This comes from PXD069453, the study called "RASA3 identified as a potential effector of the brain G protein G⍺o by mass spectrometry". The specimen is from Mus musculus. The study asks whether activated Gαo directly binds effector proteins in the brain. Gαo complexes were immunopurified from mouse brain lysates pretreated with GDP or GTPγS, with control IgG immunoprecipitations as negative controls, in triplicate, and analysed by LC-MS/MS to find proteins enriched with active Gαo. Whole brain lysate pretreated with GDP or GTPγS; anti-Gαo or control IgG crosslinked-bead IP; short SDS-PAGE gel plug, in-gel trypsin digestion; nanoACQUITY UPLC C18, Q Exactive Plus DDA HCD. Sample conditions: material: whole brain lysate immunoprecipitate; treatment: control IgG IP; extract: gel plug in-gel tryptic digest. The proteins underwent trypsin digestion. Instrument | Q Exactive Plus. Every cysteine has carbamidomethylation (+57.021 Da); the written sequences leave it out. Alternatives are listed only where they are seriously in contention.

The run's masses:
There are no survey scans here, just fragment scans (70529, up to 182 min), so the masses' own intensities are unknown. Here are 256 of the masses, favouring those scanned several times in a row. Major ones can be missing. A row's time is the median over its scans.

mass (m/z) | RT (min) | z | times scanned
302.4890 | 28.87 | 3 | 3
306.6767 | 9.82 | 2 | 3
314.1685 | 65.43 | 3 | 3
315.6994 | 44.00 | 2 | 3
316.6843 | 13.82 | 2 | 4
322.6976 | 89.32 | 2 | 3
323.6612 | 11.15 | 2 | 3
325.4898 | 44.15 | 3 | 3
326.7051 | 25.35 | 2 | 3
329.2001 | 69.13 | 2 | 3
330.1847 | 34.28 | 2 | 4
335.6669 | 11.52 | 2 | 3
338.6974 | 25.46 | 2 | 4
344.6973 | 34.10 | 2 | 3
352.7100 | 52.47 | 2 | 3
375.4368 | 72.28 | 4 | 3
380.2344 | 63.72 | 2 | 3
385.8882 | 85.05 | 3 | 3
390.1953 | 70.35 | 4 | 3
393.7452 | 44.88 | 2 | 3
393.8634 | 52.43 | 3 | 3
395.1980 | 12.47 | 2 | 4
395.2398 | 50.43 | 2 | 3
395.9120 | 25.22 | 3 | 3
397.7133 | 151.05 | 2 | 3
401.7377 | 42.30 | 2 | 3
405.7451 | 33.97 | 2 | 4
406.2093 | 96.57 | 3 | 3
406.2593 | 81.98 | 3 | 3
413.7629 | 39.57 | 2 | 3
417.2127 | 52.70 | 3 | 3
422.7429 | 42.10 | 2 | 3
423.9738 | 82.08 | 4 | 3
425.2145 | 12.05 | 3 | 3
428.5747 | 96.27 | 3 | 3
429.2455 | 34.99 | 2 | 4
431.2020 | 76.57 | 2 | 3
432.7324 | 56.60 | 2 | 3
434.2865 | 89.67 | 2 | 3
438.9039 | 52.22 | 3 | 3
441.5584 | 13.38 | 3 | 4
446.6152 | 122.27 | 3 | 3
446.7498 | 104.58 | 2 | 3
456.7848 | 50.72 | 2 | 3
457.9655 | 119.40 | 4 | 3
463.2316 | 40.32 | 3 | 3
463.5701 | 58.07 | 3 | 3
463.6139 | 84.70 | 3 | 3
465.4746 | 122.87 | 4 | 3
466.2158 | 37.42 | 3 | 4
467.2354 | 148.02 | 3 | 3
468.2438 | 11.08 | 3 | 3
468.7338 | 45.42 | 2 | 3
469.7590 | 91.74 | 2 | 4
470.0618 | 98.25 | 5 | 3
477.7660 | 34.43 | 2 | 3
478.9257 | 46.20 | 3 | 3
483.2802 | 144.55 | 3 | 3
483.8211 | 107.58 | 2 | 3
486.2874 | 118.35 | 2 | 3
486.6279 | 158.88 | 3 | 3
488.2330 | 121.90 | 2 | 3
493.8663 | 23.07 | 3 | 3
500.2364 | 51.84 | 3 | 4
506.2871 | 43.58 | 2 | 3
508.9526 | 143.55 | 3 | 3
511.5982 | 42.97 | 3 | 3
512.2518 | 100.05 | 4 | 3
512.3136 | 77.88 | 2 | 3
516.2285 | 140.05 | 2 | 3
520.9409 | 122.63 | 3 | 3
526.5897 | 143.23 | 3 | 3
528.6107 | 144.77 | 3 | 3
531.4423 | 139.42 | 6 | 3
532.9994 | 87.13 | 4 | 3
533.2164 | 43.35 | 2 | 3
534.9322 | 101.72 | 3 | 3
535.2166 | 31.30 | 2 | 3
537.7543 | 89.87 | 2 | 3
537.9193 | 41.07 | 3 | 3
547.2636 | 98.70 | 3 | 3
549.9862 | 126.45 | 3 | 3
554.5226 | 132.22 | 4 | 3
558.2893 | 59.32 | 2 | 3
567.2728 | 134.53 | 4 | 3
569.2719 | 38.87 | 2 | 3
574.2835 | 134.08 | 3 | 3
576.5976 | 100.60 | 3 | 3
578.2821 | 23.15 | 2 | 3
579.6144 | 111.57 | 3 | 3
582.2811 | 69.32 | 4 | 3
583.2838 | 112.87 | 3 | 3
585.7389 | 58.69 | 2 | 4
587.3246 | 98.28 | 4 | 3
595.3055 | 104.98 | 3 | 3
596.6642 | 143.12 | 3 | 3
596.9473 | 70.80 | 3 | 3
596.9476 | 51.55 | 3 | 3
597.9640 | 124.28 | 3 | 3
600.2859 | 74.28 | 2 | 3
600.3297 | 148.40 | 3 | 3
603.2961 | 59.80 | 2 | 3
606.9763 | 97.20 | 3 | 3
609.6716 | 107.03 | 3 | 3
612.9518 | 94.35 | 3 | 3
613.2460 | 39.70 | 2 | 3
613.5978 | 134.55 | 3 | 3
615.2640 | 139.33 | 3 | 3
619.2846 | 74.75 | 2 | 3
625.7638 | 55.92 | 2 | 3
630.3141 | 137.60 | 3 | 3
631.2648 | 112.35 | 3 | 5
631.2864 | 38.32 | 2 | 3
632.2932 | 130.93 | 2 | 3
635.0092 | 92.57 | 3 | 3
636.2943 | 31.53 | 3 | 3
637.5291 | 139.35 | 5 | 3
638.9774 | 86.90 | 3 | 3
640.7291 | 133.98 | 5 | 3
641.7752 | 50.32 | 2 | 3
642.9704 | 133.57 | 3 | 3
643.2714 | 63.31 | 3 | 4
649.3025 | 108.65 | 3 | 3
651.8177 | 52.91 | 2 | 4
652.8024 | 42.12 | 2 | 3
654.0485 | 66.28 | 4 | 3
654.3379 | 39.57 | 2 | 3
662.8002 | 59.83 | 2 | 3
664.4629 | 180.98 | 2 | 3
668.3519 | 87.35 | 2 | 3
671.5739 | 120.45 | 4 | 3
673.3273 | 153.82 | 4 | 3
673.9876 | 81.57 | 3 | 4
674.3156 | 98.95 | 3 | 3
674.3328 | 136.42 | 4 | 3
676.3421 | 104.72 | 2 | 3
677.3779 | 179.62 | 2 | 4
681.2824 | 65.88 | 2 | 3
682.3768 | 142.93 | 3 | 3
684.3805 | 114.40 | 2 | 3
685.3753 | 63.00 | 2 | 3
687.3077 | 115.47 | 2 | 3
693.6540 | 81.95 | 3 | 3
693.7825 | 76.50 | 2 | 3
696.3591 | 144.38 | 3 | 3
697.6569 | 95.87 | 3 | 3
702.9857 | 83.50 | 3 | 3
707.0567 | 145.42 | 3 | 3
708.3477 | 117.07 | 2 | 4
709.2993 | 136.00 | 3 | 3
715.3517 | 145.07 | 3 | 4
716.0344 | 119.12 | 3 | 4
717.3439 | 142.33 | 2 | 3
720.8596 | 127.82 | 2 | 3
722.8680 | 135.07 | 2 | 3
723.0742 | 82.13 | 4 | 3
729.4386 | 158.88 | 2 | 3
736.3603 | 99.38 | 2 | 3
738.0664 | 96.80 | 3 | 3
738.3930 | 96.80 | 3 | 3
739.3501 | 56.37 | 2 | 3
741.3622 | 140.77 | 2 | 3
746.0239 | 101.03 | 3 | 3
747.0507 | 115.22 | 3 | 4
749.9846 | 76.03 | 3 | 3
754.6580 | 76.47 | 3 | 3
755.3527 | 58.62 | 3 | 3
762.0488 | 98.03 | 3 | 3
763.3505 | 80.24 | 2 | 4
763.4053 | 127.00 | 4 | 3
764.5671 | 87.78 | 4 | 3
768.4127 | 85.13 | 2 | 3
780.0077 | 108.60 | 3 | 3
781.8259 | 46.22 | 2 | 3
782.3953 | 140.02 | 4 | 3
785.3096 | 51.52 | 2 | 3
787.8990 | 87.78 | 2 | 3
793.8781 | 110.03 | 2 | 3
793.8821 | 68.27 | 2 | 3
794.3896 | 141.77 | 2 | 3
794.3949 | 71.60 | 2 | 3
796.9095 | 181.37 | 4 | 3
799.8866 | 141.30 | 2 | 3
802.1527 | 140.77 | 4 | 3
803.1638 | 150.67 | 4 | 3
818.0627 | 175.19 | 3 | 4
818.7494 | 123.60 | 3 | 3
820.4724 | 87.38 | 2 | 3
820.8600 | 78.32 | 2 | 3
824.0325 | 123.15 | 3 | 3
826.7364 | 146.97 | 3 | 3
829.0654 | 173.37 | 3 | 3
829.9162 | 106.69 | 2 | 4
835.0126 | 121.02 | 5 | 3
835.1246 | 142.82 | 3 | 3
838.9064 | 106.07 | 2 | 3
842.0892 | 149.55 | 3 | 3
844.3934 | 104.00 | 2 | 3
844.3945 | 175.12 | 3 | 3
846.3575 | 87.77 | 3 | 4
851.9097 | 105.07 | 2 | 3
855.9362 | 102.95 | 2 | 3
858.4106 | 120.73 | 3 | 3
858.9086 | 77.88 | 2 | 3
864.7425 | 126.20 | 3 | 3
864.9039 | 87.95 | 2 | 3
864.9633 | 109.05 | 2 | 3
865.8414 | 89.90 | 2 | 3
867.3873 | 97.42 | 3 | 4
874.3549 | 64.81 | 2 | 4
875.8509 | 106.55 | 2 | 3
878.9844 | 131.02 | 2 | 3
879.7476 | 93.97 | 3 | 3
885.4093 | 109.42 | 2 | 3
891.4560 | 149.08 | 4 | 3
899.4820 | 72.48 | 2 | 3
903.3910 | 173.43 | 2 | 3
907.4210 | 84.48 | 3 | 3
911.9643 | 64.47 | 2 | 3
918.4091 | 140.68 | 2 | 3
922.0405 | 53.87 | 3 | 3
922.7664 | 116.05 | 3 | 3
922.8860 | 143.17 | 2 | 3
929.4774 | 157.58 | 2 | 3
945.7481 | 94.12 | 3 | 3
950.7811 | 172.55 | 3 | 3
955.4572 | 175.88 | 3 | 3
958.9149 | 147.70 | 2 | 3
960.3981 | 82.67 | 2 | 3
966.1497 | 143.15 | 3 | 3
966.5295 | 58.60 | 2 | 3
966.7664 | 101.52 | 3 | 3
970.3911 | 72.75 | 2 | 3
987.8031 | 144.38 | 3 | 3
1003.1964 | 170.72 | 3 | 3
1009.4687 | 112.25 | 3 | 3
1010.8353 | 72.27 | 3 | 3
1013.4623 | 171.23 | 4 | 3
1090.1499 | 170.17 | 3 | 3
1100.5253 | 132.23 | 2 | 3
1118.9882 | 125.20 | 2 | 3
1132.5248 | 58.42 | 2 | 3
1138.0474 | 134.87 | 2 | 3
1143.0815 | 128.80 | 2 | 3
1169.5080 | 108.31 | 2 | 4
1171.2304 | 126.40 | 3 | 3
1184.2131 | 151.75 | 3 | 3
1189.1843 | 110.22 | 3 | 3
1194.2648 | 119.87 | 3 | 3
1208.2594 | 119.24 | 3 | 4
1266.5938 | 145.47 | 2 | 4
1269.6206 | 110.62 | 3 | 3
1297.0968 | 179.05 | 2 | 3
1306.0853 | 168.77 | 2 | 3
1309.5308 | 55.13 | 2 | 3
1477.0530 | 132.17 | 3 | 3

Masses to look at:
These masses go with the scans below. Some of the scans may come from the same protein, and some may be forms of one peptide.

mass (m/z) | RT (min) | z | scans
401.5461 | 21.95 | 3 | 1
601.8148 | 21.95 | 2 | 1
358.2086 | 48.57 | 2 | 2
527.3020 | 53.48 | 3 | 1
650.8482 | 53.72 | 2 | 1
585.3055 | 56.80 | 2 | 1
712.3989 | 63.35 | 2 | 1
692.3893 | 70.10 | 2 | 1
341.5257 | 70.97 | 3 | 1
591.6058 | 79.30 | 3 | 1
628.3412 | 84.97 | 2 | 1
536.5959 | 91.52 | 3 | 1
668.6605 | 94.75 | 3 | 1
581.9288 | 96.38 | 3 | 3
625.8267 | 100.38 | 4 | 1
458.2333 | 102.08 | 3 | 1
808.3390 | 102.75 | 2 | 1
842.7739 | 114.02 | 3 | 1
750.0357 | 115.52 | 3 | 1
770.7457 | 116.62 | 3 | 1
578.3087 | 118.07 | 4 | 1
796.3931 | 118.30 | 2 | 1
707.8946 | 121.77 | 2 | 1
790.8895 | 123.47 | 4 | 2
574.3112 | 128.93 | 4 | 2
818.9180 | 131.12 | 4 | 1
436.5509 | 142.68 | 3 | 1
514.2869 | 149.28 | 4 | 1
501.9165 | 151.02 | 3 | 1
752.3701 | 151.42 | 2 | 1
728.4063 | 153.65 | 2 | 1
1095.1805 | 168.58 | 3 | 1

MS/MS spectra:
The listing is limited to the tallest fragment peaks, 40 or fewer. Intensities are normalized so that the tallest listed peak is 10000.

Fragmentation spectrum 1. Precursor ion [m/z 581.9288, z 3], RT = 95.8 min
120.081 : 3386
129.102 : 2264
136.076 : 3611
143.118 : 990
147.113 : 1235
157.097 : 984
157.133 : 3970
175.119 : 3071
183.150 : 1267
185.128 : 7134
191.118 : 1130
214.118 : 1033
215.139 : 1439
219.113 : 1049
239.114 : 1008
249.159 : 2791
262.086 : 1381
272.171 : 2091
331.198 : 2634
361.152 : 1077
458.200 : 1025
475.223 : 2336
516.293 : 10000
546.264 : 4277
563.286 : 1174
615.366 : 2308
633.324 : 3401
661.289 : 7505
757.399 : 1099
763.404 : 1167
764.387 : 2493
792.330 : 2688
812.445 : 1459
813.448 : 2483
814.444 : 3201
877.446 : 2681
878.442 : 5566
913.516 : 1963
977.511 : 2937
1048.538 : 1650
Assigned peaks: 175.119 [y1] | 475.223 [y4] | 546.264 [y5] | 661.289 [y6] | 792.330 [y7] | 633.324 [b5] | 458.200 [y4-NH3] | 120.081 [imm. F]
Proposed peptide: KLEDFMSTMDANGER
Reliability: 0.90

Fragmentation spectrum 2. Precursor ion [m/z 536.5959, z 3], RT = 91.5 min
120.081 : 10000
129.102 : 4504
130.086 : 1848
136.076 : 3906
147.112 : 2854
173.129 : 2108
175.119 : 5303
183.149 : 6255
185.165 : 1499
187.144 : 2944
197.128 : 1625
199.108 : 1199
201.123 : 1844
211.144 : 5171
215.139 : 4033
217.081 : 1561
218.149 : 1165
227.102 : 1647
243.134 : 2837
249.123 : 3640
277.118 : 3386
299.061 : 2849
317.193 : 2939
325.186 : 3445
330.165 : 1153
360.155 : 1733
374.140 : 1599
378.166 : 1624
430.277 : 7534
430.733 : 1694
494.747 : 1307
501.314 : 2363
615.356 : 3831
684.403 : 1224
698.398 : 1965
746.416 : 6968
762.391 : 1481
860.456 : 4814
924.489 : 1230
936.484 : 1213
Assigned peaks: 175.119 [y1] | 317.193 [y3] | 430.277 [y4] | 501.314 [y5] | 615.356 [y6] | 762.391 [y7] | 494.747 [y9^2] | 277.118 [b2] | 378.166 [b3] | 698.398 [y7-CH4SO] | 924.489 [y9-CH4SO] | 360.155 [b3-H2O] | 249.123 [a2] | 374.140 [int PEM[Oxidation]] | 120.081 [imm. F]
Proposed peptide: FETLEPEM[Oxidation]NALAAR
Reliability: 0.99

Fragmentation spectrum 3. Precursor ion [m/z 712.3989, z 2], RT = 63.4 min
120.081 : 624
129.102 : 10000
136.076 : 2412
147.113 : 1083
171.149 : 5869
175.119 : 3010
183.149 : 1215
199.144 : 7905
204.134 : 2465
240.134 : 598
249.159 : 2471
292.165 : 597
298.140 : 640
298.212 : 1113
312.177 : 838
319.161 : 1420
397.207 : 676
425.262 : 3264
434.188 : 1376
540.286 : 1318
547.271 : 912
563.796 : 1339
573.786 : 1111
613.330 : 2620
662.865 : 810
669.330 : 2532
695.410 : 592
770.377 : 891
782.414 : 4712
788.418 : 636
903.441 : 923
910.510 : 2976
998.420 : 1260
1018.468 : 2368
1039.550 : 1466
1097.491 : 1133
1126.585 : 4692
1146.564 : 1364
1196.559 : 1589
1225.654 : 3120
Assigned peaks: 175.119 [y1] | 312.177 [y2] | 425.262 [y3] | 540.286 [y4] | 669.330 [y5] | 782.414 [y6] | 910.510 [y7] | 1039.550 [y8] | 1126.585 [y9] | 563.796 [y9^2] | 1225.654 [y10] | 613.330 [y10^2] | 662.865 [y11^2] | 199.144 [b2] | 298.212 [b3] | 171.149 [a2]
Proposed peptide: VVVSEKLEDLHR
Reliability: 0.99

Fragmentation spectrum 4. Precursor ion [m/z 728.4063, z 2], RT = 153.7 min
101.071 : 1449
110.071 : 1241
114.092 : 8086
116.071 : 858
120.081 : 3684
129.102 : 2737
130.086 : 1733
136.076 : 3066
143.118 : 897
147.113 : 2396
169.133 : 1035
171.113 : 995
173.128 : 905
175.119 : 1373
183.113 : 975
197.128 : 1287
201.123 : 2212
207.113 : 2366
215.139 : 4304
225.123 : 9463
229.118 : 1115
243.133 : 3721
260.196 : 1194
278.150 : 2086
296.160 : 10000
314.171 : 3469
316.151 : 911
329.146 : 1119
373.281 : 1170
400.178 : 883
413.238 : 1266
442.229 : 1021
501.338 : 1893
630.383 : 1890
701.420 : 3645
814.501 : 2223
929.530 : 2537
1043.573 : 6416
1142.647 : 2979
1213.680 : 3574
Assigned peaks: 147.113 [y1] | 260.196 [y2] | 373.281 [y3] | 501.338 [y4] | 630.383 [y5] | 701.420 [y6] | 814.501 [y7] | 929.530 [y8] | 1043.573 [y9] | 1142.647 [y10] | 1213.680 [y11] | 243.133 [b2] | 314.171 [b3] | 413.238 [b4] | 129.102 [y1-H2O] | 130.086 [y1-NH3] | 225.123 [b2-H2O] | 296.160 [b3-H2O] | 114.092 [a1] | 215.139 [a2] | 143.118 [int AV-CO] | 171.113 [int AV] | 201.123 [int DI-CO] | 229.118 [int DI] | 329.146 [int VND] | 442.229 [int VNDI] | 101.071 [imm. Q]
Proposed peptide: [Acetyl]-VTAVNDIAEQLLK
Reliability: 0.80

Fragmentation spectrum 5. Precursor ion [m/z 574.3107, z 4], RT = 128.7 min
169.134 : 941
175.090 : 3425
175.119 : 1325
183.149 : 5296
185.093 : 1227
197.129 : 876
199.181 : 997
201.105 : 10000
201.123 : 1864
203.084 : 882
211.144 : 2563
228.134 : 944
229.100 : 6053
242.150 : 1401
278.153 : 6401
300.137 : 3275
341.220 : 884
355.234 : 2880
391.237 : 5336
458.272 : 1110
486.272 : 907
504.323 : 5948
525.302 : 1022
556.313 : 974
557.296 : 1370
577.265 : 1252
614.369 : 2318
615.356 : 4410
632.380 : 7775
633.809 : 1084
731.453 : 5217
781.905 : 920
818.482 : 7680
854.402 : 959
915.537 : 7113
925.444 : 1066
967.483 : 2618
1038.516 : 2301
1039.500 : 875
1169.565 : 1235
Assigned peaks: 278.153 [y2] | 391.237 [y3] | 504.323 [y4] | 632.380 [y5] | 731.453 [y6] | 818.482 [y7] | 915.537 [y8] | 458.272 [y8^2] | 211.144 [b2] | 633.809 [b12^2] | 615.356 [y5-NH3] | 183.149 [a2] | 175.090 [int MA-CO] | 185.093 [int PS] | 201.105 [int PM-CO] | 201.123 [int SL] | 203.084 [int MA] | 228.134 [int VQ] | 229.100 [int PM] | 242.150 [int QL] | 300.137 [int PMA] | 341.220 [int VQL] | 355.234 [int QLL] | 486.272 [int QLLM] | 525.302 [int PSVQL]
Proposed peptide: LPMASSLEHGKDLPSVQLLMK
Reliability: 0.90

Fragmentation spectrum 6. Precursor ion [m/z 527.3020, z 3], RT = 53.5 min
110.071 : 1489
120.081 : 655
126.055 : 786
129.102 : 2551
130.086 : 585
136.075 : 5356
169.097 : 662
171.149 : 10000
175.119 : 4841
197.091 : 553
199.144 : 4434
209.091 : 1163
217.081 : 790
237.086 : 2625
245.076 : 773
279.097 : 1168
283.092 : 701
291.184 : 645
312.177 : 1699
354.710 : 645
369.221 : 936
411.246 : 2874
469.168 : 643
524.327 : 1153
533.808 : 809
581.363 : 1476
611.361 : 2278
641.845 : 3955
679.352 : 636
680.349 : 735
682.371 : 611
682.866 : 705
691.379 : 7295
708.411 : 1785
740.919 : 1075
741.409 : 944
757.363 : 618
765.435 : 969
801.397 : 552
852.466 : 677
Relative to scan 3, the neutral mass is about 156.10 Da heavier. The peaks in common include that scan's b2 and y1. Shifted by that mass, divided by the ion's charge: scan 3's y3 to 581.363 (y4 here), y9^2 to 641.845 (y10^2 here), y10^2 to 691.379 (y11^2 here), y11^2 to 740.919 (y12^2 here).
Assigned peaks: 175.119 [y1] | 581.363 [y4] | 291.184 [y4^2] | 533.808 [y8^2] | 641.845 [y10^2] | 691.379 [y11^2] | 740.919 [y12^2] | 199.144 [b2] | 682.371 [y11-H2O^2] | 682.866 [y11-NH3^2] | 171.149 [a2] | 217.081 [int SE] | 245.076 [int ED] | 110.071 [imm. H]
Proposed peptide: VVVSEKLEDLHRR
Reliability: 0.99

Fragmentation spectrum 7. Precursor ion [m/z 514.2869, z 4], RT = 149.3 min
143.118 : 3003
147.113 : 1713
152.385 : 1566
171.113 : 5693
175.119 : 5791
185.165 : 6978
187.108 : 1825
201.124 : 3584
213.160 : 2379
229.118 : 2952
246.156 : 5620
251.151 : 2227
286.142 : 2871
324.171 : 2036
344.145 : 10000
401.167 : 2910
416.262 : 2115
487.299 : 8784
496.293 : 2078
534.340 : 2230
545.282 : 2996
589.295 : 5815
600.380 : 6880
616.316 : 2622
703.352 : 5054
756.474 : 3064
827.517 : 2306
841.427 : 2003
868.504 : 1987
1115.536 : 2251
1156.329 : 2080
Assigned peaks: 175.119 [y1] | 416.262 [y3] | 487.299 [y4] | 600.380 [y5] | 756.474 [y7] | 827.517 [y8] | 213.160 [b2] | 185.165 [a2]
Proposed peptide: VIESTQGLGNDLAGVLALQR
Reliability: 0.90

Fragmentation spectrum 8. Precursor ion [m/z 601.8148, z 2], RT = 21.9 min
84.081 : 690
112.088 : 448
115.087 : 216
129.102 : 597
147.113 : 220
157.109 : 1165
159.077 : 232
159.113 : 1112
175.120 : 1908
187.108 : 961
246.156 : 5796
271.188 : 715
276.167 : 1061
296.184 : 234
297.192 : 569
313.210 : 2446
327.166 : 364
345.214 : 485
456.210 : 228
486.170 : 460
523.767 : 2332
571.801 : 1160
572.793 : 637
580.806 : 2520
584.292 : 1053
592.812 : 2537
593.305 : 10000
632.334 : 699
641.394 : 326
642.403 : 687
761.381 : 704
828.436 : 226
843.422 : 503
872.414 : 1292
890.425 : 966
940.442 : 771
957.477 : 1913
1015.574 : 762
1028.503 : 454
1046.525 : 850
Assigned peaks: 175.120 [y1] | 246.156 [y2] | 632.334 [y6] | 761.381 [y7] | 890.425 [y8] | 1046.525 [y9] | 523.767 [y9^2] | 313.210 [b2] | 828.436 [b7] | 957.477 [b8] | 157.109 [y1-H2O] | 872.414 [y8-H2O] | 296.184 [b2-NH3] | 940.442 [b8-NH3] | 592.812 [parent-H2O^2] | 593.305 [parent-NH3^2] | 112.088 [imm. R-NH3]
Proposed peptide: RREESLGEAR
Reliability: 0.99

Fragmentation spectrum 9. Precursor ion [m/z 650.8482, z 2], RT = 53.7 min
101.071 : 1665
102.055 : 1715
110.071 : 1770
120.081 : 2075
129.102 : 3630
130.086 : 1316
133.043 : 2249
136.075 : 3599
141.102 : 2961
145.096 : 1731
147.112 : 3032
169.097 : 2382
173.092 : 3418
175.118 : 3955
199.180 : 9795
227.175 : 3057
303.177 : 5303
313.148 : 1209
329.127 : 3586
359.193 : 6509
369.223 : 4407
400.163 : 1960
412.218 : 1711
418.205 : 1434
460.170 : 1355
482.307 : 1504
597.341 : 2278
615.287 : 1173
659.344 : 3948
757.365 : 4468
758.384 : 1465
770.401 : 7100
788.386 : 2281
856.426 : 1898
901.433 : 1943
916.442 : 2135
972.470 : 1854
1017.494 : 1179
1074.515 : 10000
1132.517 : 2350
Assigned peaks: 175.118 [y1] | 303.177 [y2] | 418.205 [y3] | 659.344 [y5] | 788.386 [y6] | 916.442 [y7] | 1017.494 [y8] | 1074.515 [y9] | 227.175 [b2] | 770.401 [b7] | 199.180 [a2] | 101.071 [imm. Q] | 102.055 [imm. E]
Proposed peptide: IIGTQEQLN[Deamidated]QR
Reliability: 0.95

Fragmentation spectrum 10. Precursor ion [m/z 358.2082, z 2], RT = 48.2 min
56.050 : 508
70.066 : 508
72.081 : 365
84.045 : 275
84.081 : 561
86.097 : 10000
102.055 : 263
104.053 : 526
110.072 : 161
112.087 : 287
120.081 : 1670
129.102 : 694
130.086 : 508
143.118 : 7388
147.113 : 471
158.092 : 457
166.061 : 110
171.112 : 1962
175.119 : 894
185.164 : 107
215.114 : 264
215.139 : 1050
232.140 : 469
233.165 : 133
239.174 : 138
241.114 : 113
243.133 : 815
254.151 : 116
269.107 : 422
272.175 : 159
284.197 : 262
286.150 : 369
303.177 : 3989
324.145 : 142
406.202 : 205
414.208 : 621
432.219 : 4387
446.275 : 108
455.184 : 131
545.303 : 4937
Assigned peaks: 175.119 [y1] | 232.140 [y2] | 303.177 [y3] | 432.219 [y4] | 545.303 [y5] | 171.112 [b2] | 284.197 [b3] | 158.092 [y1-NH3] | 215.114 [y2-NH3] | 286.150 [y3-NH3] | 414.208 [y4-H2O] | 143.118 [a2] | 215.139 [int LE-CO] | 243.133 [int LE] | 84.045 [imm. E-H2O] | 86.097 [imm. L/I] | 102.055 [imm. E] | 112.087 [imm. R-NH3]
Proposed peptide: GLLEAGR
Reliability: 0.85

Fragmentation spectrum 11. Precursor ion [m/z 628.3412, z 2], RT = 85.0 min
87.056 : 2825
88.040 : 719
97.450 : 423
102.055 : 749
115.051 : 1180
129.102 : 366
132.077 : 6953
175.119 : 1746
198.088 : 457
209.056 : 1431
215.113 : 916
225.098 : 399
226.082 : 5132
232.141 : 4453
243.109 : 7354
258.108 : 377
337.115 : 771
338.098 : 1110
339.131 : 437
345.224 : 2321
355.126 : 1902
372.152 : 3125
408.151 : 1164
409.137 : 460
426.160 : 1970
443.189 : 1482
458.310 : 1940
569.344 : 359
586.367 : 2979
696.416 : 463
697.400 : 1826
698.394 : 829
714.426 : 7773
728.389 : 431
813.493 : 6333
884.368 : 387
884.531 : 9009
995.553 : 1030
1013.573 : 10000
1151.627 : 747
Assigned peaks: 175.119 [y1] | 232.141 [y2] | 345.224 [y3] | 458.310 [y4] | 586.367 [y5] | 714.426 [y6] | 813.493 [y7] | 884.531 [y8] | 1013.573 [y9] | 243.109 [b2] | 372.152 [b3] | 443.189 [b4] | 569.344 [y5-NH3] | 697.400 [y6-NH3] | 225.098 [b2-H2O] | 226.082 [b2-NH3] | 355.126 [b3-NH3] | 426.160 [b4-NH3] | 87.056 [a1] | 215.113 [a2] | 258.108 [int QE] | 102.055 [imm. E]
Proposed peptide: NQEAVQQLLGR
Reliability: 0.99

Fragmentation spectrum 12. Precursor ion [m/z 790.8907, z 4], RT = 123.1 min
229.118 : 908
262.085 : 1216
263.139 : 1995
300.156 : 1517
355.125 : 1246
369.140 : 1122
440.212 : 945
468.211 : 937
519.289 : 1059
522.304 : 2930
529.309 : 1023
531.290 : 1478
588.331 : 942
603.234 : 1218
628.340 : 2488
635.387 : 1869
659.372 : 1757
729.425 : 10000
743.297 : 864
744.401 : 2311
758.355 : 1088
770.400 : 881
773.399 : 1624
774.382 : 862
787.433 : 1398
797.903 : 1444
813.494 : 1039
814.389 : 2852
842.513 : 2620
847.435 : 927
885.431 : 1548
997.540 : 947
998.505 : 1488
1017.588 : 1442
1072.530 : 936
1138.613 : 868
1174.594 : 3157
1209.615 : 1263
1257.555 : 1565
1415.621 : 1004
Assigned peaks: 588.331 [y6] | 659.372 [y7] | 787.433 [y8] | 770.400 [y8-NH3] | 1138.613 [y12-NH3] | 369.140 [b4-NH3] | 468.211 [b5-NH3]
Proposed peptide: QAEGVLSSQEYVLSHTEM[Oxidation]PGTLQAADAAIK
Reliability: 0.60

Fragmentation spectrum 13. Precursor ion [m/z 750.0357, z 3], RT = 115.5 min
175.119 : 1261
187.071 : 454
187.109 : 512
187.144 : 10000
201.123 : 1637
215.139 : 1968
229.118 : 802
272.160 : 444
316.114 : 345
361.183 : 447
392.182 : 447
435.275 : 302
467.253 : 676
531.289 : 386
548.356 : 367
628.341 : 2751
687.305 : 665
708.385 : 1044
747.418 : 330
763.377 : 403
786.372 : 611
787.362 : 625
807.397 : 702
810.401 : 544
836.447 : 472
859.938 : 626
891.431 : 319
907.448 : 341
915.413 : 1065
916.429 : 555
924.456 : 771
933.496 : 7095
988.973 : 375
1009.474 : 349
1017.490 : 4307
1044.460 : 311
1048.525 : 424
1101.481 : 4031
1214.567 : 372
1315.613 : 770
Assigned peaks: 175.119 [y1] | 435.275 [y3] | 548.356 [y4] | 708.385 [y5] | 836.447 [y6] | 933.496 [y7] | 467.253 [y7^2] | 1048.525 [y8] | 810.401 [y13^2] | 859.938 [y14^2] | 924.456 [y15^2] | 988.973 [y16^2] | 1017.490 [y17^2] | 215.139 [b2] | 272.160 [b3] | 1315.613 [b12] | 187.144 [a2] | 187.071 [int GE] | 201.123 [int VT] | 229.118 [int EV] | 316.114 [int GEE]
Proposed peptide: TLGEEVTRDQADPQCLFLR
Reliability: 0.99

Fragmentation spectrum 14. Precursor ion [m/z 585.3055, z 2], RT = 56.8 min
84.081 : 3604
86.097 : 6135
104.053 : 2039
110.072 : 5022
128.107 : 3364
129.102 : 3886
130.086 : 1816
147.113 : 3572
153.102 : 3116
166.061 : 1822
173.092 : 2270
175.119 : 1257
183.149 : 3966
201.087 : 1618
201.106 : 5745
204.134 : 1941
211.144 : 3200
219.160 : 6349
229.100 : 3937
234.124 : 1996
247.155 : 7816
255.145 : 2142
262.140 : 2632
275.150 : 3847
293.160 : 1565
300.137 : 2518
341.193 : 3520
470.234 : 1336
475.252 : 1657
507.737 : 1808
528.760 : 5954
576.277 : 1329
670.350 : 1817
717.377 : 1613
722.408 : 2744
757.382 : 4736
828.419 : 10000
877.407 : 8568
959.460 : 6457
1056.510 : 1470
Assigned peaks: 147.113 [y1] | 204.134 [y2] | 341.193 [y3] | 470.234 [y4] | 670.350 [y6] | 757.382 [y7] | 828.419 [y8] | 959.460 [y9] | 1056.510 [y10] | 528.760 [y10^2] | 211.144 [b2] | 129.102 [y1-H2O] | 130.086 [y1-NH3] | 183.149 [a2] | 201.106 [int PM-CO] | 229.100 [int PM] | 300.137 [int PMA] | 84.081 [imm. K-NH3] | 86.097 [imm. L/I] | 104.053 [imm. M] | 110.072 [imm. H]
Proposed peptide: LPMASSLEHGK
Reliability: 0.99

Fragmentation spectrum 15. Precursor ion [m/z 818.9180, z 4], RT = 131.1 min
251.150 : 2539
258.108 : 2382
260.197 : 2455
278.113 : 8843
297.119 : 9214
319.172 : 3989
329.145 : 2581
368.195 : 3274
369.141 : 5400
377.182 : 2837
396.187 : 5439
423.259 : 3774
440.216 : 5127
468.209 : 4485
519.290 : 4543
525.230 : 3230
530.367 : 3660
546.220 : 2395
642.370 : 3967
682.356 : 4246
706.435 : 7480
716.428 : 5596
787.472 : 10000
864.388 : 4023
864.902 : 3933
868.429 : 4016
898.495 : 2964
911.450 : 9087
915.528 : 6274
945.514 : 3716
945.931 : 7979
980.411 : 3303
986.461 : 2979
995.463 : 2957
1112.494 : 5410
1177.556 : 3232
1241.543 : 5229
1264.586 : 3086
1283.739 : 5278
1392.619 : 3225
Assigned peaks: 530.367 [y5] | 716.428 [y7] | 787.472 [y8] | 915.528 [y9] | 1283.739 [y13] | 642.370 [y13^2] | 329.145 [b3] | 995.463 [b18^2] | 898.495 [y9-NH3] | 369.141 [b4-NH3] | 468.209 [b5-NH3] | 986.461 [b18-H2O^2] | 258.108 [int AEG]
Proposed peptide: QAEGVLSSQEYVLSHTEMPGTLQAADAAIKK
Reliability: 0.60
Another precursor seems to contribute: GEYNVYSTFQSHEPEFDYLK/3 at m/z 818.37, with 260.197 [y2] | 423.259 [y3] | 911.450 [y7] | 1177.556 [y9] | 1264.586 [y10]

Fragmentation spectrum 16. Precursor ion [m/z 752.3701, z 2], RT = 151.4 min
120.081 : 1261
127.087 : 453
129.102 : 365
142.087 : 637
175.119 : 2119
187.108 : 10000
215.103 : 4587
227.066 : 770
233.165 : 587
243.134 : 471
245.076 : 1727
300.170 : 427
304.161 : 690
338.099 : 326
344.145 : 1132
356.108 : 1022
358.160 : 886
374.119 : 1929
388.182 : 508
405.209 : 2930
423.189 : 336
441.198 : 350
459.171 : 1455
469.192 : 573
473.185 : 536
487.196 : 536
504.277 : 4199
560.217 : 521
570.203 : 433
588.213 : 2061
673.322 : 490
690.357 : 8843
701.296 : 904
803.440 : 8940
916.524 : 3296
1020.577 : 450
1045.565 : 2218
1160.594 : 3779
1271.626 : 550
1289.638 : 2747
Assigned peaks: 175.119 [y1] | 304.161 [y2] | 405.209 [y3] | 504.277 [y4] | 690.357 [y5] | 803.440 [y6] | 916.524 [y7] | 1045.565 [y8] | 1160.594 [y9] | 1289.638 [y10] | 215.103 [b2] | 344.145 [b3] | 459.171 [b4] | 588.213 [b5] | 701.296 [b6] | 388.182 [y3-NH3] | 1271.626 [y10-H2O] | 570.203 [b5-H2O] | 187.108 [a2] | 560.217 [a5] | 227.066 [int ED-H2O] | 243.134 [int EI] | 245.076 [int ED] | 300.170 [int LW] | 356.108 [int EDE-H2O] | 358.160 [int DEI] | 374.119 [int EDE] | 473.185 [int VEDE]
Proposed peptide: DVEDEILWVTER
Reliability: 0.99

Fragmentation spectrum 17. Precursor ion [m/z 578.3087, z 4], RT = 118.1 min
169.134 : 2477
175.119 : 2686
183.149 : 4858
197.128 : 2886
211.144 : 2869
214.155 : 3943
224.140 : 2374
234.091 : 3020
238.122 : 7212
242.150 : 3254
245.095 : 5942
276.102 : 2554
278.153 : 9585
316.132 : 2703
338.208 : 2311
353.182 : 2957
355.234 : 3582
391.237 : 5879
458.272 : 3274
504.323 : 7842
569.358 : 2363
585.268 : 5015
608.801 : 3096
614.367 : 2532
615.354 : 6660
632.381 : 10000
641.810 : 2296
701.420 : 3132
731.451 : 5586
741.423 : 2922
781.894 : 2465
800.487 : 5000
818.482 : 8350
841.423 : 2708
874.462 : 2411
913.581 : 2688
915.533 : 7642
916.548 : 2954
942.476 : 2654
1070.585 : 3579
Relative to scan 5, the neutral mass is about 15.99 Da heavier. The peaks in common include that scan's y2, y3, y4, y5, y6, y7, y8 and y8^2. Moved by the same mass, divided by the ion's charge: that scan's b12^2 to 641.810.
Assigned peaks: 278.153 [y2] | 391.237 [y3] | 504.323 [y4] | 632.381 [y5] | 731.451 [y6] | 818.482 [y7] | 915.533 [y8] | 458.272 [y8^2] | 211.144 [b2] | 641.810 [b12^2] | 615.354 [y5-NH3] | 585.268 [b6-H2O] | 183.149 [a2] | 214.155 [int QL-CO] | 242.150 [int QL] | 245.095 [int PM[Oxidation]] | 316.132 [int PM[Oxidation]A] | 355.234 [int QLL]
Proposed peptide: LPM[Oxidation]ASSLEHGKDLPSVQLLMK
Reliability: 0.90

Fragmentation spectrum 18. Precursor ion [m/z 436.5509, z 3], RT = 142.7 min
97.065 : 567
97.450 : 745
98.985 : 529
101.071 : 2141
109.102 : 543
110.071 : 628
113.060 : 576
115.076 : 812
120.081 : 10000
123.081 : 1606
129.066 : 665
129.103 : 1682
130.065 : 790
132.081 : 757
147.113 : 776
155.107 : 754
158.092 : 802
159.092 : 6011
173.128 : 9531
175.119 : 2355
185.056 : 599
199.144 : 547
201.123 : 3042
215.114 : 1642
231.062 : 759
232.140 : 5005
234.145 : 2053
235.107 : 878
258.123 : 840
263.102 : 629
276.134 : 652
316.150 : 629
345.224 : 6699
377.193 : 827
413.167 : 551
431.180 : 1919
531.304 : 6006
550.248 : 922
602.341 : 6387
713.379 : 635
Assigned peaks: 175.119 [y1] | 232.140 [y2] | 345.224 [y3] | 531.304 [y4] | 602.341 [y5] | 201.123 [b2] | 316.150 [b3] | 431.180 [b4] | 158.092 [y1-NH3] | 215.114 [y2-NH3] | 713.379 [y6-NH3] | 413.167 [b4-H2O] | 173.128 [a2] | 231.062 [int DD] | 235.107 [int DF-CO] | 258.123 [int AW] | 263.102 [int DF] | 276.134 [int FQ] | 101.071 [imm. Q] | 120.081 [imm. F] | 159.092 [imm. W]
Proposed peptide: SLDDFQAWLGR
Reliability: 0.99

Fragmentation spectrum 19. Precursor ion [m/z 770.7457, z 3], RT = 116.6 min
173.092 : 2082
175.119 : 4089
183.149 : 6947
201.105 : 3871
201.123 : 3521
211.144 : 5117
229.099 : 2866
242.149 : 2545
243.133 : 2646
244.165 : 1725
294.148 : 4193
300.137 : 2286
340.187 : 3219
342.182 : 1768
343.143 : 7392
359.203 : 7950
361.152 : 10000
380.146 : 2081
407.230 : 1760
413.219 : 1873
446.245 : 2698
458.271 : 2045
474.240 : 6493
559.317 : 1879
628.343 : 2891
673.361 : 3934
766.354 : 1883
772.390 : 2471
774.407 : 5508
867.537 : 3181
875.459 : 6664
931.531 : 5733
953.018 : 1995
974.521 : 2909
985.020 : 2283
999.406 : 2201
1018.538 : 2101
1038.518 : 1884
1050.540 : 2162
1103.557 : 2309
Against scan 5, the neutral mass is about 16.00 Da heavier. Shared peaks include scan 5's b2. Moved by the same mass: that scan's y2 to 294.148, y3 to 407.230, y8 to 931.531.
Assigned peaks: 294.148 [y2] | 407.230 [y3] | 931.531 [y8] | 985.020 [y18^2] | 1050.540 [y19^2] | 211.144 [b2] | 342.182 [b3] | 413.219 [b4] | 953.018 [y18-CH4SO^2] | 1018.538 [y19-CH4SO^2] | 183.149 [a2] | 300.137 [int PMA]
Proposed peptide: LPMASSLEHGKDLPSVQLLM[Oxidation]K
Reliability: 0.90
Another precursor seems to contribute: TAAGYGDFSEPLEVTTNTVPSR/3 at m/z 771.38, with 173.092 [b2] | 175.119 [y1] | 359.203 [y3] | 458.271 [y4] | 559.317 [y5] | 673.361 [y6] | 774.407 [y7] | 875.459 [y8] | 974.521 [y9] | 999.406 [b10] | 1103.557 [y10]

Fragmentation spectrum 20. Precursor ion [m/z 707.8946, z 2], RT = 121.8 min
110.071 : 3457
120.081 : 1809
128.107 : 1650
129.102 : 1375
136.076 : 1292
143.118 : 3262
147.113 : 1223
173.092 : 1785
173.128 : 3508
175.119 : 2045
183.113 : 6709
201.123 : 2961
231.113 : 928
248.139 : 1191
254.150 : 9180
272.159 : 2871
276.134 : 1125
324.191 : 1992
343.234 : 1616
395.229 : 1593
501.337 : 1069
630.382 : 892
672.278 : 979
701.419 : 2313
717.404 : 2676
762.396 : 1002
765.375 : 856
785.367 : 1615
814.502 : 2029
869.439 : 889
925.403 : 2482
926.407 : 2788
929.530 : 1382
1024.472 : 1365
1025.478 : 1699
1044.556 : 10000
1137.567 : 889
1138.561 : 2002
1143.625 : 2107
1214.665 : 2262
Assigned peaks: 147.113 [y1] | 501.337 [y4] | 630.382 [y5] | 701.419 [y6] | 814.502 [y7] | 929.530 [y8] | 1044.556 [y9] | 1143.625 [y10] | 1214.665 [y11] | 201.123 [b2] | 272.159 [b3] | 129.102 [y1-H2O] | 183.113 [b2-H2O] | 254.150 [b3-H2O] | 1025.478 [b10-NH3] | 1138.561 [b11-NH3] | 173.128 [a2] | 173.092 [int TA]
Proposed peptide: VTAVN[Deamidated]DIAEQLLK
Reliability: 0.99

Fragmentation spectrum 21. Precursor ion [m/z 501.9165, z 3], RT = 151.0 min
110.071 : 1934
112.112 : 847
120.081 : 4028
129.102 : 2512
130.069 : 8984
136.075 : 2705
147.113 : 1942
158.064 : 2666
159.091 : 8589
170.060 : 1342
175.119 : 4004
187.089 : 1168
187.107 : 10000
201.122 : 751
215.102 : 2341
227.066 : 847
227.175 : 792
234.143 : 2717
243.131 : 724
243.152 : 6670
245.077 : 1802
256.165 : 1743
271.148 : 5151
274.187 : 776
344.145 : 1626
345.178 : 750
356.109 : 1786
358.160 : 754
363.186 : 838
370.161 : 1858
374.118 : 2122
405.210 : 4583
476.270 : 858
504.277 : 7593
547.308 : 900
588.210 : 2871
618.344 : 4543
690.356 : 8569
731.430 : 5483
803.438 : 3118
The same neutral mass as scan 16, at another charge and at about the same time. The peaks in common include that scan's b2, b3, b5, y1, y3, y4, y5 and y6.
Assigned peaks: 175.119 [y1] | 405.210 [y3] | 504.277 [y4] | 690.356 [y5] | 803.438 [y6] | 215.102 [b2] | 344.145 [b3] | 588.210 [b5] | 187.107 [a2] | 201.122 [int VT] | 227.066 [int ED-H2O] | 227.175 [int IL] | 243.131 [int EI] | 245.077 [int ED] | 356.109 [int EDE-H2O] | 358.160 [int DEI] | 374.118 [int EDE] | 159.091 [imm. W]
Proposed peptide: DVEDEILWVTER
Reliability: 0.99

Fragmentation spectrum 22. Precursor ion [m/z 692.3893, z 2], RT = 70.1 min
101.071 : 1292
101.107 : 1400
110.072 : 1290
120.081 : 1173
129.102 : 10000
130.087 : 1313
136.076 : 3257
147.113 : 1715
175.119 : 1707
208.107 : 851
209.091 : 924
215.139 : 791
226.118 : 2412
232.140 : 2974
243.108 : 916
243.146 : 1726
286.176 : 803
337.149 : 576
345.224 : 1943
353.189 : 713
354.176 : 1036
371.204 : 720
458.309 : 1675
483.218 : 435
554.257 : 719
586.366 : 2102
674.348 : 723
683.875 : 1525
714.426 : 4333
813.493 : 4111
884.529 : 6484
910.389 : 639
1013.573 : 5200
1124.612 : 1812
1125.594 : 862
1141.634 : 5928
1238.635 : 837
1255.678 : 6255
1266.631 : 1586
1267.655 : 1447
Compared with scan 11, this peptide measures about 128.10 Da heavier. Recurring here: that scan's y2, y3, y4, y5, y6, y7, y8 and y9. Moved by the same mass: scan 11's b2 to 371.204 (b3 here).
Assigned peaks: 175.119 [y1] | 232.140 [y2] | 345.224 [y3] | 458.309 [y4] | 586.366 [y5] | 714.426 [y6] | 813.493 [y7] | 884.529 [y8] | 1013.573 [y9] | 1141.634 [y10] | 1255.678 [y11] | 243.146 [b2] | 371.204 [b3] | 1124.612 [y10-NH3] | 226.118 [b2-NH3] | 354.176 [b3-NH3] | 483.218 [b4-NH3] | 554.257 [b5-NH3] | 101.107 [a1] | 683.875 [parent-NH3^2] | 243.108 [int NQ] | 101.071 [imm. Q]
Proposed peptide: KNQEAVQQLLGR
Reliability: 0.99

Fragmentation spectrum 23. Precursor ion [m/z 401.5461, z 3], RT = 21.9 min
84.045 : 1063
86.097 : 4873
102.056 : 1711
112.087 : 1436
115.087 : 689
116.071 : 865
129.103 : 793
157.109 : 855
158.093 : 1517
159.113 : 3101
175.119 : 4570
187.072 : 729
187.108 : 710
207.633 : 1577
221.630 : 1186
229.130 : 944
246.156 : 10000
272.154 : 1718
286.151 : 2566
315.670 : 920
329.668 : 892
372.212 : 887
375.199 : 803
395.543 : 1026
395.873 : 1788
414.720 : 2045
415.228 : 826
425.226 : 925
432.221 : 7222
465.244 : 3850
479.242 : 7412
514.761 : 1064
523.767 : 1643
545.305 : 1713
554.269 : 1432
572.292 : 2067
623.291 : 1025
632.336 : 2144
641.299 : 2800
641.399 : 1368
The same neutral mass as scan 8, in a different charge state and at about the same time. The peaks in common include scan 8's y1, y2, y6 and y9^2.
Assigned peaks: 175.119 [y1] | 246.156 [y2] | 375.199 [y3] | 432.221 [y4] | 545.305 [y5] | 632.336 [y6] | 523.767 [y9^2] | 157.109 [b2^2] | 221.630 [b3^2] | 286.151 [b4^2] | 329.668 [b5^2] | 414.720 [b7^2] | 479.242 [b8^2] | 514.761 [b9^2] | 158.093 [y1-NH3] | 229.130 [y2-NH3] | 425.226 [b3-NH3] | 554.269 [b4-NH3] | 641.299 [b5-NH3] | 395.543 [parent-H2O^3] | 395.873 [parent-NH3^3] | 187.072 [int GE] | 84.045 [imm. E-H2O] | 86.097 [imm. L/I] | 102.056 [imm. E] | 112.087 [imm. R-NH3]
Proposed peptide: RREESLGEAR
Reliability: 0.99

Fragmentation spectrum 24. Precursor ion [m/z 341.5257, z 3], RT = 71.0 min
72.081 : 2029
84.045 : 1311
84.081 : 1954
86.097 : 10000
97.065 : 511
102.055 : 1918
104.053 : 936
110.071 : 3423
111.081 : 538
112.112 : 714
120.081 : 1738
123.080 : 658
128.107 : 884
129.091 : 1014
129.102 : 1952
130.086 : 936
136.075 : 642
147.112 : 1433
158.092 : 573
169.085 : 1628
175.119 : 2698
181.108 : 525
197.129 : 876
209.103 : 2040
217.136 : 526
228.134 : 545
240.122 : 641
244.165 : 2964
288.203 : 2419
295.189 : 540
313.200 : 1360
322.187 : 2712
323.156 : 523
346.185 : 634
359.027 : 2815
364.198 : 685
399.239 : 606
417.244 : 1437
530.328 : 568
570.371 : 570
Assigned peaks: 175.119 [y1] | 288.203 [y2] | 417.244 [y3] | 530.328 [y4] | 364.198 [b3] | 158.092 [y1-NH3] | 399.239 [y3-H2O] | 346.185 [b3-H2O] | 112.112 [a1] | 84.045 [imm. E-H2O] | 86.097 [imm. L/I] | 102.055 [imm. E] | 110.071 [imm. H]
Proposed peptide: [Delta:H(2)C(2)]-LSHELELR
Reliability: 0.85

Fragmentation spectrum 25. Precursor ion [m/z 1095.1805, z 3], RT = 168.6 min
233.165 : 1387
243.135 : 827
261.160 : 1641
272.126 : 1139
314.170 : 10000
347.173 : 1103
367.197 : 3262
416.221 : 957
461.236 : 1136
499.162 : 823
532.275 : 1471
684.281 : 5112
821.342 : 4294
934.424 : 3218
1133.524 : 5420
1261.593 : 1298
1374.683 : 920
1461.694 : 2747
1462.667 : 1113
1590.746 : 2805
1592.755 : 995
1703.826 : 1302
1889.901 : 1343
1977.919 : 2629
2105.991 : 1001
Assigned peaks: 367.197 [y3] | 684.281 [y6] | 821.342 [y7] | 934.424 [y8] | 1133.524 [y10] | 1261.593 [y11] | 1374.683 [y12] | 1461.694 [y13] | 1590.746 [y14] | 1703.826 [y15] | 1889.901 [y16] | 2105.991 [y18] | 314.170 [b3] | 461.236 [b4] | 532.275 [b5] | 233.165 [int LF-CO] | 243.135 [int EL] | 261.160 [int LF] | 347.173 [int FAQ]
Proposed peptide: AELFAQSCSALESWLESLQAQLHSDDYGK
Reliability: 0.99

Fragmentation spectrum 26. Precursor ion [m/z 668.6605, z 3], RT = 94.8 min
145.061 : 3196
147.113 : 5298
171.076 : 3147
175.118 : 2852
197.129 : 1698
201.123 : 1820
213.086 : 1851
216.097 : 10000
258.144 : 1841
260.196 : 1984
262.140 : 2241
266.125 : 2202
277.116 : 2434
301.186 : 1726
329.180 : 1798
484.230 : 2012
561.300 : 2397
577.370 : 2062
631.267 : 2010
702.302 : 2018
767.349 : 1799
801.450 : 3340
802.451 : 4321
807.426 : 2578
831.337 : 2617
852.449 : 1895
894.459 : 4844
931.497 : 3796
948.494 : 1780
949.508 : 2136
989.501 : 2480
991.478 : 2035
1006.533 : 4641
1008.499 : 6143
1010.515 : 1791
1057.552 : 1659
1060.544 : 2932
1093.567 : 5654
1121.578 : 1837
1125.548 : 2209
Assigned peaks: 147.113 [y1] | 262.140 [y2] | 561.300 [y4] | 989.501 [y8] | 1060.544 [y9] | 266.125 [b2] | 484.230 [b4] | 631.267 [b5] | 702.302 [b6] | 831.337 [b7] | 767.349 [b7-CH4SO]
Proposed peptide: HQAFM[Oxidation]AELAANKDWLDK
Reliability: 0.99

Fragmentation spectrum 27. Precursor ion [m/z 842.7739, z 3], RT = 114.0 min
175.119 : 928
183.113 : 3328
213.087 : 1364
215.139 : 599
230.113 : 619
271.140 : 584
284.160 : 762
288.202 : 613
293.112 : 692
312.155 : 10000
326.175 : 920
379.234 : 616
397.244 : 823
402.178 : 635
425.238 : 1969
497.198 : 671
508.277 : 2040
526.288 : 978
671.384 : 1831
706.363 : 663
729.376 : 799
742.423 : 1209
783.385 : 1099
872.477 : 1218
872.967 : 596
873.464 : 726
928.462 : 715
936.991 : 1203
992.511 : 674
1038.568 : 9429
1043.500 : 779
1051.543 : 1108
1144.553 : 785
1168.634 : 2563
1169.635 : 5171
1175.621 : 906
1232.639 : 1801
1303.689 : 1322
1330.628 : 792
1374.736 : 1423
Assigned peaks: 175.119 [y1] | 671.384 [y6] | 742.423 [y7] | 1038.568 [y10] | 1175.621 [y11] | 1232.639 [y12] | 1303.689 [y13] | 1374.736 [y14] | 872.477 [y18^2] | 936.991 [y19^2] | 1051.543 [y21^2] | 183.113 [b2] | 312.155 [b3] | 425.238 [b4] | 526.288 [b5] | 783.385 [b7] | 928.462 [b19^2] | 992.511 [y20-NH3^2] | 508.277 [b5-H2O] | 284.160 [a3] | 397.244 [a4] | 215.139 [int LT] | 230.113 [int TQ] | 271.140 [int AQA]
Proposed peptide: [Delta:H(2)C(2)]-VGELTQEANALAAGHPAQAPAINTR
Reliability: 0.90

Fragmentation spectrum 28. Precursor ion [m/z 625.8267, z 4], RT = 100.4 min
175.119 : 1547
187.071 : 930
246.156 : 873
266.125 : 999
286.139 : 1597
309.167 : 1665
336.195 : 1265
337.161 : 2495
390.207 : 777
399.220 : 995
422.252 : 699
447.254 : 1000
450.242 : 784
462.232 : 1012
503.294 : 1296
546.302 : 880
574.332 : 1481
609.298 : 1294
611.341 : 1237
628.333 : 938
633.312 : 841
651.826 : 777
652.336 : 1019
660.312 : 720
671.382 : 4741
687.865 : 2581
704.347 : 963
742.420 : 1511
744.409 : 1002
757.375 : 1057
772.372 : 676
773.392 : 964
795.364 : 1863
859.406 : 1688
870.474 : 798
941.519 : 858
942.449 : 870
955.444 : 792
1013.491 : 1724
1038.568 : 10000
Relative to scan 27, this peptide measures about 26.02 Da lighter. Shared peaks include scan 27's y1, y6, y7 and y10. Moved by the same mass: scan 27's b3 to 286.139, b4 to 399.220, b7 to 757.375.
Assigned peaks: 175.119 [y1] | 390.207 [y3] | 503.294 [y4] | 574.332 [y5] | 671.382 [y6] | 336.195 [y6^2] | 742.420 [y7] | 870.474 [y8] | 941.519 [y9] | 1038.568 [y10] | 652.336 [y13^2] | 687.865 [y14^2] | 744.409 [y15^2] | 286.139 [b3] | 399.220 [b4] | 628.333 [b6] | 757.375 [b7] | 942.449 [b9] | 1013.491 [b10] | 187.071 [int GE] | 266.125 [int AGH] | 337.161 [int AAGH]
Proposed peptide: VGELTQEANALAAGHPAQAPAINTR
Reliability: 0.99

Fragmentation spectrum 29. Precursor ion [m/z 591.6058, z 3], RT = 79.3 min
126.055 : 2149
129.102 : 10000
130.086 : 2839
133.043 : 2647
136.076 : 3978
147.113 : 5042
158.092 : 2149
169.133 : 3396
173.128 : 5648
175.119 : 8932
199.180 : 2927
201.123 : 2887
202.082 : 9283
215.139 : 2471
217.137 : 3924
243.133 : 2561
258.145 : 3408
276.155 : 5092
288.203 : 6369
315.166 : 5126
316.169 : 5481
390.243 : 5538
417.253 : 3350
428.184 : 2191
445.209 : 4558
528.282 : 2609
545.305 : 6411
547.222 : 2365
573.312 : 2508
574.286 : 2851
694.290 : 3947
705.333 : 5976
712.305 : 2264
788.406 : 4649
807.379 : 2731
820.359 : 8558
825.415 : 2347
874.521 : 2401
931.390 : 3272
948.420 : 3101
Assigned peaks: 175.119 [y1] | 288.203 [y2] | 545.305 [y4] | 705.333 [y5] | 820.359 [y6] | 948.420 [y7] | 712.305 [b5] | 158.092 [y1-NH3] | 528.282 [y4-NH3] | 931.390 [y7-NH3] | 547.222 [b4-H2O] | 694.290 [b5-H2O] | 807.379 [b6-H2O] | 133.043 [imm. C(cam)]
Proposed peptide: [Acetyl]-EQQHFLQDCQELR
Reliability: 0.85

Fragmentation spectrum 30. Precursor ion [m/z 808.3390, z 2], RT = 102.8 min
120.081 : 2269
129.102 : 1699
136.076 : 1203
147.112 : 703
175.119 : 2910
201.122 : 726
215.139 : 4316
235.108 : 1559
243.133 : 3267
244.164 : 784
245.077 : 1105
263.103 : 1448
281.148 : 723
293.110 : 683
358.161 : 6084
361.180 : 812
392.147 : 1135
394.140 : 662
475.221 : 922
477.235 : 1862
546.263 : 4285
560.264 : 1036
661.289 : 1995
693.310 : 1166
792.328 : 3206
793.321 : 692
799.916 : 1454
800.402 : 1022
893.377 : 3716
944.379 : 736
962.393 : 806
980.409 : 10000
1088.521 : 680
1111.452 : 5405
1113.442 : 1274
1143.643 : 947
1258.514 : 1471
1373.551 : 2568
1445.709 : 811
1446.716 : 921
Relative to scan 1, this peptide measures about 128.10 Da lighter. The peaks in common include that scan's y1, y4, y5, y6 and y7.
Assigned peaks: 175.119 [y1] | 361.180 [y3] | 475.221 [y4] | 546.263 [y5] | 661.289 [y6] | 792.328 [y7] | 893.377 [y8] | 980.409 [y9] | 1111.452 [y10] | 1258.514 [y11] | 1373.551 [y12] | 243.133 [b2] | 358.161 [b3] | 962.393 [y9-H2O] | 215.139 [a2] | 235.108 [int DF-CO] | 245.077 [int ED] | 263.103 [int DF] | 392.147 [int EDF] | 394.140 [int DFM] | 120.081 [imm. F]
Proposed peptide: LEDFMSTMDANGER
Reliability: 0.99

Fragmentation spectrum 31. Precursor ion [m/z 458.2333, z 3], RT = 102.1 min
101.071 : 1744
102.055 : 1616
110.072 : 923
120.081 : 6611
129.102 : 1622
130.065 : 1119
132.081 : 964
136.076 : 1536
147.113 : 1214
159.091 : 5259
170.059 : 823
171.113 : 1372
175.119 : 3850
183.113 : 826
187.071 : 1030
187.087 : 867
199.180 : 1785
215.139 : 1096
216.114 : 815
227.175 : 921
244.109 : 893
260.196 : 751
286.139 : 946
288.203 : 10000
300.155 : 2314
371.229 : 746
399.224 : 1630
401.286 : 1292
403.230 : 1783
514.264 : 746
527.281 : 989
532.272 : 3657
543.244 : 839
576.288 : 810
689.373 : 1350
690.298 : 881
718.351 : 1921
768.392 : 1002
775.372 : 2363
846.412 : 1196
Assigned peaks: 175.119 [y1] | 288.203 [y2] | 403.230 [y3] | 532.272 [y4] | 718.351 [y5] | 775.372 [y6] | 846.412 [y7] | 171.113 [b2] | 300.155 [b3] | 399.224 [b4] | 527.281 [b5] | 514.264 [y4-H2O] | 371.229 [a4] | 187.071 [int GE] | 216.114 [int GW-CO] | 244.109 [int GW] | 286.139 [int GEV] | 101.071 [imm. Q] | 102.055 [imm. E] | 159.091 [imm. W]
Proposed peptide: LGEVQAGWEDLR
Reliability: 0.99

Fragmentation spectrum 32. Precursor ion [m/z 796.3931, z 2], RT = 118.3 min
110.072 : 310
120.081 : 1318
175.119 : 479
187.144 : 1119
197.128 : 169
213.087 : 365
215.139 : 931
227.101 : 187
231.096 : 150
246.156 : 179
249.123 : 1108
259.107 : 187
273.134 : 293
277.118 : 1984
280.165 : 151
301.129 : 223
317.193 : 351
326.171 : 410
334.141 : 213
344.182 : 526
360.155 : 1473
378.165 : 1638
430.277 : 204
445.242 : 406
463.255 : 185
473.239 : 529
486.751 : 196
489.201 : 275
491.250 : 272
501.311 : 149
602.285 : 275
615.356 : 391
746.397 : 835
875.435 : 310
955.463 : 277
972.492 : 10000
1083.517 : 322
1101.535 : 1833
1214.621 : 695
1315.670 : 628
Relative to scan 2, this peptide measures about 15.99 Da lighter. Shared peaks include that scan's b2, b3, y1, y3, y4, y5 and y6. Shifted by that mass, divided by the ion's charge: scan 2's y7 to 746.397, y9^2 to 486.751.
Assigned peaks: 175.119 [y1] | 246.156 [y2] | 317.193 [y3] | 430.277 [y4] | 501.311 [y5] | 615.356 [y6] | 746.397 [y7] | 875.435 [y8] | 972.492 [y9] | 486.751 [y9^2] | 1101.535 [y10] | 1214.621 [y11] | 1315.670 [y12] | 277.118 [b2] | 378.165 [b3] | 491.250 [b4] | 955.463 [y9-NH3] | 1083.517 [y10-H2O] | 259.107 [b2-H2O] | 360.155 [b3-H2O] | 473.239 [b4-H2O] | 602.285 [b5-H2O] | 249.123 [a2] | 463.255 [a4] | 187.144 [int TL-CO] | 197.128 [int TL-H2O] | 213.087 [int ET-H2O] | 215.139 [int TL] | 227.101 [int EP] | 231.096 [int ET] | 326.171 [int ETL-H2O] | 344.182 [int ETL] | 120.081 [imm. F]
Proposed peptide: FETLEPEMNALAAR
Reliability: 0.99

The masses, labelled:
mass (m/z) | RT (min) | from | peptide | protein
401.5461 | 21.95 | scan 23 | RREESLGEAR | Sptbn2
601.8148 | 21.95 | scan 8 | RREESLGEAR | Sptbn2
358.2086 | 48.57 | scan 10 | GLLEAGR | Sptbn2
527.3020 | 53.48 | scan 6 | VVVSEKLEDLHRR | Sptbn2
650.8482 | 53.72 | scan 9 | IIGTQEQLN[Deamidated]QR | Sptbn2
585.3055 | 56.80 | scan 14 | LPMASSLEHGK | Sptbn2
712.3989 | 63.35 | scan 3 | VVVSEKLEDLHR | Sptbn2
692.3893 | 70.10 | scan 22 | KNQEAVQQLLGR | Sptbn2
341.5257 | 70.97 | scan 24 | [Delta:H(2)C(2)]-LSHELELR | Sptbn2
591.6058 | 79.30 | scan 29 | [Acetyl]-EQQHFLQDCQELR | Sptbn2
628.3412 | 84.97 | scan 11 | NQEAVQQLLGR | Sptbn2
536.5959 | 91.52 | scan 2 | FETLEPEM[Oxidation]NALAAR | Sptbn2
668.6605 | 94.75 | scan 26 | HQAFM[Oxidation]AELAANKDWLDK | Sptbn2
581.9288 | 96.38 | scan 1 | KLEDFMSTMDANGER | Sptbn2
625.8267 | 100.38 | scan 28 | VGELTQEANALAAGHPAQAPAINTR | Sptbn2
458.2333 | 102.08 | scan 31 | LGEVQAGWEDLR | Sptbn2
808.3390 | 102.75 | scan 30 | LEDFMSTMDANGER | Sptbn2
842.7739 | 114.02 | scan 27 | [Delta:H(2)C(2)]-VGELTQEANALAAGHPAQAPAINTR | Sptbn2
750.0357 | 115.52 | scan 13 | TLGEEVTRDQADPQCLFLR | Sptbn2
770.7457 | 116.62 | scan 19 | LPMASSLEHGKDLPSVQLLM[Oxidation]K | Sptbn2
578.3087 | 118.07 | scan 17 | LPM[Oxidation]ASSLEHGKDLPSVQLLMK | Sptbn2
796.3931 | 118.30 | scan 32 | FETLEPEMNALAAR | Sptbn2
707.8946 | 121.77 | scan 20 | VTAVN[Deamidated]DIAEQLLK | Sptbn2
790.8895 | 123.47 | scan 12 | QAEGVLSSQEYVLSHTEM[Oxidation]PGTLQAADAAIK (uncertain) | Sptbn2, if the peptide is right
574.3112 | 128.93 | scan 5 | LPMASSLEHGKDLPSVQLLMK | Sptbn2
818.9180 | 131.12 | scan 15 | QAEGVLSSQEYVLSHTEMPGTLQAADAAIKK (uncertain) | Sptbn2, if the peptide is right
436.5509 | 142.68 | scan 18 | SLDDFQAWLGR | Sptbn2
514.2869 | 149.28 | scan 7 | VIESTQGLGNDLAGVLALQR | Sptbn2
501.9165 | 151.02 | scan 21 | DVEDEILWVTER | Sptbn2
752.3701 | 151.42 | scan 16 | DVEDEILWVTER | Sptbn2
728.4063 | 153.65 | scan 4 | [Acetyl]-VTAVNDIAEQLLK (uncertain) | Sptbn2, if the peptide is right
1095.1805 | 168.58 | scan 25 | AELFAQSCSALESWLESLQAQLHSDDYGK | Sptbn2

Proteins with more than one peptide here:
- Scans 1, 2, 3, 5, 6, 7, 8, 9, 10, 11, 13, 14, 16, 17, 18, 19, 20, 21, 22, 23, 24, 25, 26, 27, 28, 29, 30, 31 and 32: 23 peptides of Spectrin beta chain (Sptbn2, Q68FG2). These scans cover residues 894-920, 929-939, 980-999, 1015-1051, 1056-1065, 1073-1083, 1126-1144, 1213-1227, 1230-1236, 1262-1273, 1279-1291, 1319-1335, 1352-1364, 1385-1413, 1496-1528 and 1573-1580 of its 2388 residues. Scans 4, 12 and 15 may belong here too.